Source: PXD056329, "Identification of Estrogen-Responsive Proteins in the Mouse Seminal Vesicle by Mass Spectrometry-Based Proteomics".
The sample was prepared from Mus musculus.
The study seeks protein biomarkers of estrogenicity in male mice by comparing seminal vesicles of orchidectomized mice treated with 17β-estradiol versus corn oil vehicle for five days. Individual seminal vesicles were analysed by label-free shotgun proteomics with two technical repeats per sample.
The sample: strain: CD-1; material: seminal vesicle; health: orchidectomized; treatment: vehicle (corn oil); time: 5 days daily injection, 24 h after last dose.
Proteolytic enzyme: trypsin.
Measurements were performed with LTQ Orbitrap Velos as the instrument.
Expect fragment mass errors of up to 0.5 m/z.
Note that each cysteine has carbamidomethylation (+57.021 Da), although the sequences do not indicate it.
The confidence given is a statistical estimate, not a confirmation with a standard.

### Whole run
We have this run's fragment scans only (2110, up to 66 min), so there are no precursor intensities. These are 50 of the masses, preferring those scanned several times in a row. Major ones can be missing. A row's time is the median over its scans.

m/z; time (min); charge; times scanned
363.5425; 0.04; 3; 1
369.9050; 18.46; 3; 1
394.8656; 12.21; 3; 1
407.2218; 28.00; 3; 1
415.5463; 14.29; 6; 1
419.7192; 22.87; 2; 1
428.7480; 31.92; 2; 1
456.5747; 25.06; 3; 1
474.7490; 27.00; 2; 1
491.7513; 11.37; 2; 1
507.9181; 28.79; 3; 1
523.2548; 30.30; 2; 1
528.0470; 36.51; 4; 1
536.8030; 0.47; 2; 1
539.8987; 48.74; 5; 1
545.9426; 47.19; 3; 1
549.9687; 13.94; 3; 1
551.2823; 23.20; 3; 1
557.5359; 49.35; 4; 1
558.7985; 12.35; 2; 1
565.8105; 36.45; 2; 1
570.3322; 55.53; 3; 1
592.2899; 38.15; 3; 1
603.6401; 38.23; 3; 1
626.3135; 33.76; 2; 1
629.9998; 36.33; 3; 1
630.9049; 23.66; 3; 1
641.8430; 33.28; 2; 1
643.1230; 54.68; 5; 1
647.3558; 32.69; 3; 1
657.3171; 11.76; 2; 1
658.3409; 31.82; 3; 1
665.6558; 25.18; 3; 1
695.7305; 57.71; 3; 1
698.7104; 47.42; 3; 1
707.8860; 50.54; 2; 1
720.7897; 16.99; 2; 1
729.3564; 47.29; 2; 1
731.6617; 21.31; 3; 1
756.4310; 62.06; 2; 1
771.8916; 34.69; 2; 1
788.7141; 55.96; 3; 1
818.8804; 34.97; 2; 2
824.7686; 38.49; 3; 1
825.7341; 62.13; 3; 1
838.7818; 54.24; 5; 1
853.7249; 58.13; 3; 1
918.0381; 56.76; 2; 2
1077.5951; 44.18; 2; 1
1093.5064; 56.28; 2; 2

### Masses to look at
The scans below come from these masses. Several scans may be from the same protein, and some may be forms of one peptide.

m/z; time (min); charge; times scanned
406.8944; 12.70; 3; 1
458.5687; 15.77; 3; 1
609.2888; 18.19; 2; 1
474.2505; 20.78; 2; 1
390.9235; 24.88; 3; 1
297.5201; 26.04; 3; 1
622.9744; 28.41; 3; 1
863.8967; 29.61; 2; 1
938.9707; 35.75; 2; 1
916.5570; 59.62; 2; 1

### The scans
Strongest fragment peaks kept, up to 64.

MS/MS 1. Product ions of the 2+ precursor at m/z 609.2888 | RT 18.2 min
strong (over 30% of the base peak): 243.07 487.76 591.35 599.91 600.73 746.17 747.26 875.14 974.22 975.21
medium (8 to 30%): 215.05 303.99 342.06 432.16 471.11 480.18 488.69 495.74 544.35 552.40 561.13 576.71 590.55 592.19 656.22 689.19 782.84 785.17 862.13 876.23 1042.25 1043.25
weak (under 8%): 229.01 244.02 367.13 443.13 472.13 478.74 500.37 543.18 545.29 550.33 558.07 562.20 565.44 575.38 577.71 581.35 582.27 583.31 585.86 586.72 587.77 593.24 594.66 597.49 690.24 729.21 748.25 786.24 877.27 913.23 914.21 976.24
Possible sequences: {"LEVEGQEQER as its M+1 isotope": "85%", "other": "15%"}
From: Caldesmon 1 (Cald1, E9QA15)
Assigned peaks: 303.99 (y2); 432.16 (y3); 561.13 (y4); 689.19 (y5); 746.17 (y6); 875.14 (y7); 974.22 (y8); 487.76 (y8++); 552.40 (y9++); 243.07 (b2); 342.06 (b3); 471.11 (b4); 656.22 (b6); 785.17 (b7); 913.23 (b8); 1042.25 (b9); 729.21 (y6-NH3); 215.05 (a2); 443.13 (a4); 599.91 (p-H2O++); 472.13 (b4 iso1); 562.20 (y4 iso1); 690.24 (y5 iso1); 747.26 (y6 iso1); 786.24 (b7 iso1); 876.23 (y7 iso1); 975.21 (y8 iso1)

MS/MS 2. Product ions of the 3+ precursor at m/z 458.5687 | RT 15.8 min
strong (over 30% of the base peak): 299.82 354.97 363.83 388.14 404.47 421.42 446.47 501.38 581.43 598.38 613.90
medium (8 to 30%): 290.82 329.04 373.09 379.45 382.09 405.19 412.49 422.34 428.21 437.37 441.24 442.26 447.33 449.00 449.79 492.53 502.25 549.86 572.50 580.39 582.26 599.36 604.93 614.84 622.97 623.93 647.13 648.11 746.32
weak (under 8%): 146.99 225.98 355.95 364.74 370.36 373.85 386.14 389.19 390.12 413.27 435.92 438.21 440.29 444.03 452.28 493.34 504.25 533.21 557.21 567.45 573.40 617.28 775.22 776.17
Possible sequences: {"IQLQDEEELEK": "45%", "other": "55%"}
From: Cytochrome P450 4A12A (Cyp4a12a, Q91WL5), if the peptide is right
Assigned peaks: 146.99 (y1); 647.13 (y5); 776.17 (y6); 446.47 (y7++); 598.38 (b5); 299.82 (b5++); 363.83 (b6++); 549.86 (b9++); 613.90 (b10++); 354.97 (b3 or b6-H2O++); 599.36 (b5 iso1)

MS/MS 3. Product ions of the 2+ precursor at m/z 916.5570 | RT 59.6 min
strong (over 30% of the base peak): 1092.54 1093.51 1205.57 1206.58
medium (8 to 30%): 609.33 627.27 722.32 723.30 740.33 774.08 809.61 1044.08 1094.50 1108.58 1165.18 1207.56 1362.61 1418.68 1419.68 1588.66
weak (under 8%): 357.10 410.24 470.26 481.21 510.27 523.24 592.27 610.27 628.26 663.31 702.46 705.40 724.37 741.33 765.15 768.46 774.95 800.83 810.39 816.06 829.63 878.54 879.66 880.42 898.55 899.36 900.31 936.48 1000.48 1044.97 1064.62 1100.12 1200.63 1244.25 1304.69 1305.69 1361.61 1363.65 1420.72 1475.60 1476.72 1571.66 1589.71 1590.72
Possible sequences: {"MDALRLPRRPGVLLPK": "90%"}
From: Cysteine and tyrosine-rich protein 1 (Cyyr1, Q8VIH7)
Assigned peaks: 357.10 (y3); 470.26 (y4); 1362.61 (b12); 1475.60 (b13); 1588.66 (b14); 609.33 (y6-NH3); 705.40 (y7-H2O); 936.48 (b8-NH3); 1092.54 (b9-NH3); 1571.66 (b14-NH3); 1093.51 (b9-NH3 iso1); 1363.65 (b12 iso1); 1476.72 (b13 iso1); 1589.71 (b14 iso1)

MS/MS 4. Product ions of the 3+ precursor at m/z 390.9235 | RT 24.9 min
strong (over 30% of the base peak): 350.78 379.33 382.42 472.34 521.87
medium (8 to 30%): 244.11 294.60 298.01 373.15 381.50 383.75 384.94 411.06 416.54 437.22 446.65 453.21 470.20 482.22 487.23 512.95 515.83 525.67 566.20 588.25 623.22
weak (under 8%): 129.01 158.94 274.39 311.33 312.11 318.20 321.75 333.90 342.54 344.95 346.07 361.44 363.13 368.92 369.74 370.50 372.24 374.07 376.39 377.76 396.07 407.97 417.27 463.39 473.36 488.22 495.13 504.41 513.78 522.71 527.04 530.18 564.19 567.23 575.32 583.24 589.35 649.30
Possible sequences: {"KVEILTALRK": "99%"}
From: Protein LZIC (Lzic, Q8K3C3)
Assigned peaks: 487.23 (y4); 244.11 (y4++); 588.25 (y5); 294.60 (y5++); 472.34 (y8++); 521.87 (y9++); 470.20 (b4); 583.24 (b5); 453.21 (b4-NH3); 512.95 (b9++ or y9-H2O++); 488.22 (y4 iso1); 589.35 (y5 iso1)

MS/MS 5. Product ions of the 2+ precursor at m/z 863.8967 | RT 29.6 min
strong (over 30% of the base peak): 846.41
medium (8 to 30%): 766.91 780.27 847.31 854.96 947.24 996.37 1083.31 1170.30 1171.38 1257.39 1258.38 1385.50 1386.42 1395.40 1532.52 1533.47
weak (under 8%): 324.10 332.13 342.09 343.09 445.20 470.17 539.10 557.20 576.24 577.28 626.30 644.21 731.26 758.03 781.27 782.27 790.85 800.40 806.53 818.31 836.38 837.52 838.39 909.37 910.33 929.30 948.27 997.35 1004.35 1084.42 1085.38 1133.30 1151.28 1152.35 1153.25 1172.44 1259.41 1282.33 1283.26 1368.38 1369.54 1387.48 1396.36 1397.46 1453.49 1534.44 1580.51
Possible sequences: {"GHFQSSSSEGFMLGQK": "99%"}
From: Semenoclotin (Q62216)
Assigned peaks: 332.13 (y3); 445.20 (y4); 576.24 (y5); 780.27 (y7); 909.37 (y8); 996.37 (y9); 1083.31 (y10); 1170.30 (y11); 1257.39 (y12); 1385.50 (y13); 1532.52 (y14); 766.91 (y14++); 342.09 (b3); 470.17 (b4); 557.20 (b5); 644.21 (b6); 731.26 (b7); 818.31 (b8); 947.24 (b9); 1004.35 (b10); 1151.28 (b11); 1282.33 (b12); 1395.40 (b13); 1580.51 (b15); 1368.38 (y13-NH3); 324.10 (b3-H2O); 539.10 (b5-H2O); 626.30 (b6-H2O); 929.30 (b9-H2O); 1133.30 (b11-H2O); 854.96 (p-H2O++); 577.28 (y5 iso1); 781.27 (y7 iso1); 910.33 (y8 iso1); 948.27 (b9 iso1); 997.35 (y9 iso1); 1084.42 (y10 iso1); 1171.38 (y11 iso1); 1258.38 (y12 iso1); 1283.26 (b12 iso1); 1369.54 (y13-NH3 iso1); 1386.42 (y13 iso1); 1396.36 (b13 iso1); 1533.47 (y14 iso1)

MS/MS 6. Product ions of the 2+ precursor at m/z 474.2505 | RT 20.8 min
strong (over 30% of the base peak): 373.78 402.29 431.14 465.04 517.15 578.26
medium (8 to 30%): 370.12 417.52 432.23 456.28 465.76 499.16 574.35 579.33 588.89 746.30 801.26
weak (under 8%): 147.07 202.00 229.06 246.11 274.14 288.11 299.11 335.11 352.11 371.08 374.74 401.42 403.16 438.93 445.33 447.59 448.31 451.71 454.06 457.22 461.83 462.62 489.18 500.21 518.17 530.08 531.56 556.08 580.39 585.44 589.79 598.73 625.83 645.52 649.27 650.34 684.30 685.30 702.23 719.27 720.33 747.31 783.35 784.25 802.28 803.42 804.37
Possible sequences: {"SGGPAFGQVK": "99%"}
From: Semenoclotin (Q62216)
Assigned peaks: 147.07 (y1); 246.11 (y2); 431.14 (y4); 578.26 (y5); 649.27 (y6); 746.30 (y7); 373.78 (y7++); 803.42 (y8); 402.29 (y8++); 202.00 (b3); 299.11 (b4); 370.12 (b5); 517.15 (b6); 574.35 (b7); 702.23 (b8); 801.26 (b9); 229.06 (y2-NH3); 352.11 (b5-H2O); 499.16 (b6-H2O); 556.08 (b7-H2O); 684.30 (b8-H2O); 685.30 (b8-NH3); 783.35 (b9-H2O); 489.18 (a6); 465.04 (p-H2O++); 371.08 (b5 iso1); 432.23 (y4 iso1); 500.21 (b6-H2O iso1); 518.17 (b6 iso1); 579.33 (y5 iso1); 650.34 (y6 iso1); 747.31 (y7 iso1); 802.28 (b9 iso1); 804.37 (y8 iso1)

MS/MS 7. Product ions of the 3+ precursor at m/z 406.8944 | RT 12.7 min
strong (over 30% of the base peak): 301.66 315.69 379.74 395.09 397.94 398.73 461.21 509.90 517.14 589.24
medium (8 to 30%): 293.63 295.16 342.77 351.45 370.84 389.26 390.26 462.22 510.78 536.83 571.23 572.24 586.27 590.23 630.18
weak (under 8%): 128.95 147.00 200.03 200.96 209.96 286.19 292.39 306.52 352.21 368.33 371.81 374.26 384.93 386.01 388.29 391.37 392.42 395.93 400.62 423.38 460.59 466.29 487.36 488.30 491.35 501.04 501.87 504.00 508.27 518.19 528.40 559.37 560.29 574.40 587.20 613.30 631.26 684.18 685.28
Possible sequences: {"AKTSEIQSQVK": "99%"}
From: Apolipoprotein A-II (Apoa2, Q6LD55)
Assigned peaks: 147.00 (y1); 374.26 (y3); 461.21 (y4); 589.24 (y5); 295.16 (y5++); 351.45 (y6++); 509.90 (y9++); 200.03 (b2); 388.29 (b4); 517.14 (b5); 630.18 (b6); 315.69 (b6++); 379.74 (b7++); 536.83 (b10++); 571.23 (y5-H2O); 342.77 (y6-H2O++); 370.84 (b7-H2O++); 462.22 (y4 iso1); 518.19 (b5 iso1); 590.23 (y5 iso1); 631.26 (b6 iso1)

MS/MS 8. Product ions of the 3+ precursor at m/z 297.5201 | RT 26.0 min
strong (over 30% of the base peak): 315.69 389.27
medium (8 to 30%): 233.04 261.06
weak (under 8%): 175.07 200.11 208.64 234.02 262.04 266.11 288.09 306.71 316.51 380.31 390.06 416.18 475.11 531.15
Possible sequences: {"LFVDKIR": "99%"}
From: ATP synthase peripheral stalk subunit F6, mitochondrial (Atp5pf, P97450)
Assigned peaks: 288.09 (y2); 208.64 (y3++); 315.69 (y5++); 389.27 (y6++); 261.06 (b2); 475.11 (b4); 306.71 (y5-H2O++); 380.31 (y6-H2O++); 233.04 (a2)

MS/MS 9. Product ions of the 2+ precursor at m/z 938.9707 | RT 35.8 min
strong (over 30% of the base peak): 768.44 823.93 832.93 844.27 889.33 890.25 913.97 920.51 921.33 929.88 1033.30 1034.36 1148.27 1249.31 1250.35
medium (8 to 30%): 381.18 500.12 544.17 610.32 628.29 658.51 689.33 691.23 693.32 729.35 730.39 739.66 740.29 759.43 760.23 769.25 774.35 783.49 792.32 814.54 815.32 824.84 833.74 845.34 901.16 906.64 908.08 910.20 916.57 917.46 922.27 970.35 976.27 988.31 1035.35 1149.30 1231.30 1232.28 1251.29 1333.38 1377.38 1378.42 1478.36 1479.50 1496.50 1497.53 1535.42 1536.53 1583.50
Possible sequences: {"VIEGTKTDGSPTFYSFK": "99%"}
From: Kininogen-1 (Kng1, O08677)
Assigned peaks: 544.17 (y4); 691.23 (y5); 792.32 (y6); 889.33 (y7); 976.27 (y8); 1033.30 (y9); 1148.27 (y10); 1249.31 (y11); 1377.38 (y12); 689.33 (y12++); 1535.42 (y14); 768.44 (y14++); 832.93 (y15++); 500.12 (b5); 628.29 (b6); 729.35 (b7); 844.27 (b8); 901.16 (b9); 988.31 (b10); 1333.38 (b13); 1496.50 (b14); 1583.50 (b15); 610.32 (b6-H2O); 970.35 (b10-H2O); 1479.50 (b14-NH3); 381.18 (y3 or b4-H2O); 739.66 (y13++ or b14-H2O++); 1478.36 (y13 or b14-H2O); 929.88 (p-H2O++); 730.39 (b7 iso1); 845.34 (b8 iso1); 890.25 (y7 iso1); 1034.36 (y9 iso1); 1149.30 (y10 iso1); 1250.35 (y11 iso1); 1378.42 (y12 iso1); 1497.53 (b14 iso1); 1536.53 (y14 iso1)

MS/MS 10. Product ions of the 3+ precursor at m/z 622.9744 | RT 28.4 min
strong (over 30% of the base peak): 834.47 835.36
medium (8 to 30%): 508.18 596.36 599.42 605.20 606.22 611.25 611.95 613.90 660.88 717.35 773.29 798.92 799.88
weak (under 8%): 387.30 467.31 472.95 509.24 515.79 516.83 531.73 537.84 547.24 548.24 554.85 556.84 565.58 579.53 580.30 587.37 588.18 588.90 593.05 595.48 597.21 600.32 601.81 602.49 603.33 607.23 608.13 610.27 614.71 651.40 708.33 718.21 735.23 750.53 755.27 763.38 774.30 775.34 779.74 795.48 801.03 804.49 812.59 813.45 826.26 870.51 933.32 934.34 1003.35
Possible sequences: {"AKAYLEEECPEMLKR": "99%"}
From: Zinc-alpha-2-glycoprotein (Azgp1, Q64726)
Assigned peaks: 773.29 (y6); 933.32 (y7); 798.92 (y12++); 834.47 (y13++); 599.42 (y14+++); 934.34 (b8); 596.36 (y9++ or b10++); 660.88 (y10++ or b11++); 717.35 (y11++ or b12-H2O++); 774.30 (y6 iso1)

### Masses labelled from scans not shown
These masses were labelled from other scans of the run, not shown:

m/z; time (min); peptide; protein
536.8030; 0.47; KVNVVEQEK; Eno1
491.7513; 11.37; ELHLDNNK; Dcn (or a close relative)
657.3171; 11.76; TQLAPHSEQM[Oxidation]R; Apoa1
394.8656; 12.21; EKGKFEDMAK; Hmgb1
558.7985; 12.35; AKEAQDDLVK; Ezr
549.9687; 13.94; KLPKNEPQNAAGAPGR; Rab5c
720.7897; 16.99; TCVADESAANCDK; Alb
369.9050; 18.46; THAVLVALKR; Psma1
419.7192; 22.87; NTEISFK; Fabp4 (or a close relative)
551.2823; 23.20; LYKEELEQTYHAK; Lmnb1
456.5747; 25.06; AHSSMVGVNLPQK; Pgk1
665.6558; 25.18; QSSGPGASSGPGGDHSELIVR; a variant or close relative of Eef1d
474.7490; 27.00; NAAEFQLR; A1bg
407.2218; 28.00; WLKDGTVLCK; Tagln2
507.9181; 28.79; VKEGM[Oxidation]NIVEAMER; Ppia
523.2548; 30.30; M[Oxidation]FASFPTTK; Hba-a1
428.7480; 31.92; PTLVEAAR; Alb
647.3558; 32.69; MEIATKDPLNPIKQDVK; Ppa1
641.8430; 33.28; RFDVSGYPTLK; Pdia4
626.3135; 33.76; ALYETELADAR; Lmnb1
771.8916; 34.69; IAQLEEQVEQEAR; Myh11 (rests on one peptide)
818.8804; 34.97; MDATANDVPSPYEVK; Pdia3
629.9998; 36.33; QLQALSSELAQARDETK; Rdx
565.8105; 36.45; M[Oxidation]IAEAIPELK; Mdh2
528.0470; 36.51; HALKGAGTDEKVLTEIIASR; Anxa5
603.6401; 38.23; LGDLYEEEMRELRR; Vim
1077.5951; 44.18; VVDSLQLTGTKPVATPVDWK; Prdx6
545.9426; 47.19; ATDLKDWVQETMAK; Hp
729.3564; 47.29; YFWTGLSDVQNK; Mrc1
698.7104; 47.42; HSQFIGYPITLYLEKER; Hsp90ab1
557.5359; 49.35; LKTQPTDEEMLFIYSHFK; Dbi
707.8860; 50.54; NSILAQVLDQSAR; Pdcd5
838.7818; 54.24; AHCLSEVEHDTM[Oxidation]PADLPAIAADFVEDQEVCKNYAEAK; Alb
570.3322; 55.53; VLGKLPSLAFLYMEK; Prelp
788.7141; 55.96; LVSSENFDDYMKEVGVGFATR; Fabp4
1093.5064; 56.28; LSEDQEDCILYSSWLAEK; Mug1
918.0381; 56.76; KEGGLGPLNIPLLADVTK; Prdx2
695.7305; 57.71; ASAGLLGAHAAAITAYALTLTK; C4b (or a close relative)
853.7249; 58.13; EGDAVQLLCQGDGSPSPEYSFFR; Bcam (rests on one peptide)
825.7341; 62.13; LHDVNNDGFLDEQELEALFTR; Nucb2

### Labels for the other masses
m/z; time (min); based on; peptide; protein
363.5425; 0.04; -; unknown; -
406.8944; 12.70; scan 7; AKTSEIQSQVK; Apoa2
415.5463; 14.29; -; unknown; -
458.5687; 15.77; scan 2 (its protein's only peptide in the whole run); IQLQDEEELEK (only a guess); Cyp4a12a, if the peptide is right (rests on one peptide)
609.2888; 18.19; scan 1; LEVEGQEQER as its M+1 isotope; Cald1
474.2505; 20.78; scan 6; SGGPAFGQVK; Semenoclotin (Q62216)
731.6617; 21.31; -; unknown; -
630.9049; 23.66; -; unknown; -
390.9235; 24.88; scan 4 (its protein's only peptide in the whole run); KVEILTALRK; Lzic (rests on one peptide)
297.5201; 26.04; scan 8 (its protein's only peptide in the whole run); LFVDKIR; Atp5pf (rests on one peptide)
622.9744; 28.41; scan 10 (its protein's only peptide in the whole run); AKAYLEEECPEMLKR; Azgp1 (rests on one peptide)
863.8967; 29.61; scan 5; GHFQSSSSEGFMLGQK; Semenoclotin (Q62216)
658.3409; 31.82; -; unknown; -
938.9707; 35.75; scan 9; VIEGTKTDGSPTFYSFK; Kng1
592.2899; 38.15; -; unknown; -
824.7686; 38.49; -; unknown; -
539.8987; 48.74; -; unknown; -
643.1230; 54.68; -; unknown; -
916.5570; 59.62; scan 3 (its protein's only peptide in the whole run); MDALRLPRRPGVLLPK; Cyyr1 (rests on one peptide)
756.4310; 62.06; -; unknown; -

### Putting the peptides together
- Scans 5 and 6: 2 peptides of Semenoclotin (Q62216). These scans cover residues 29-44 and 155-164 of its 375 residues.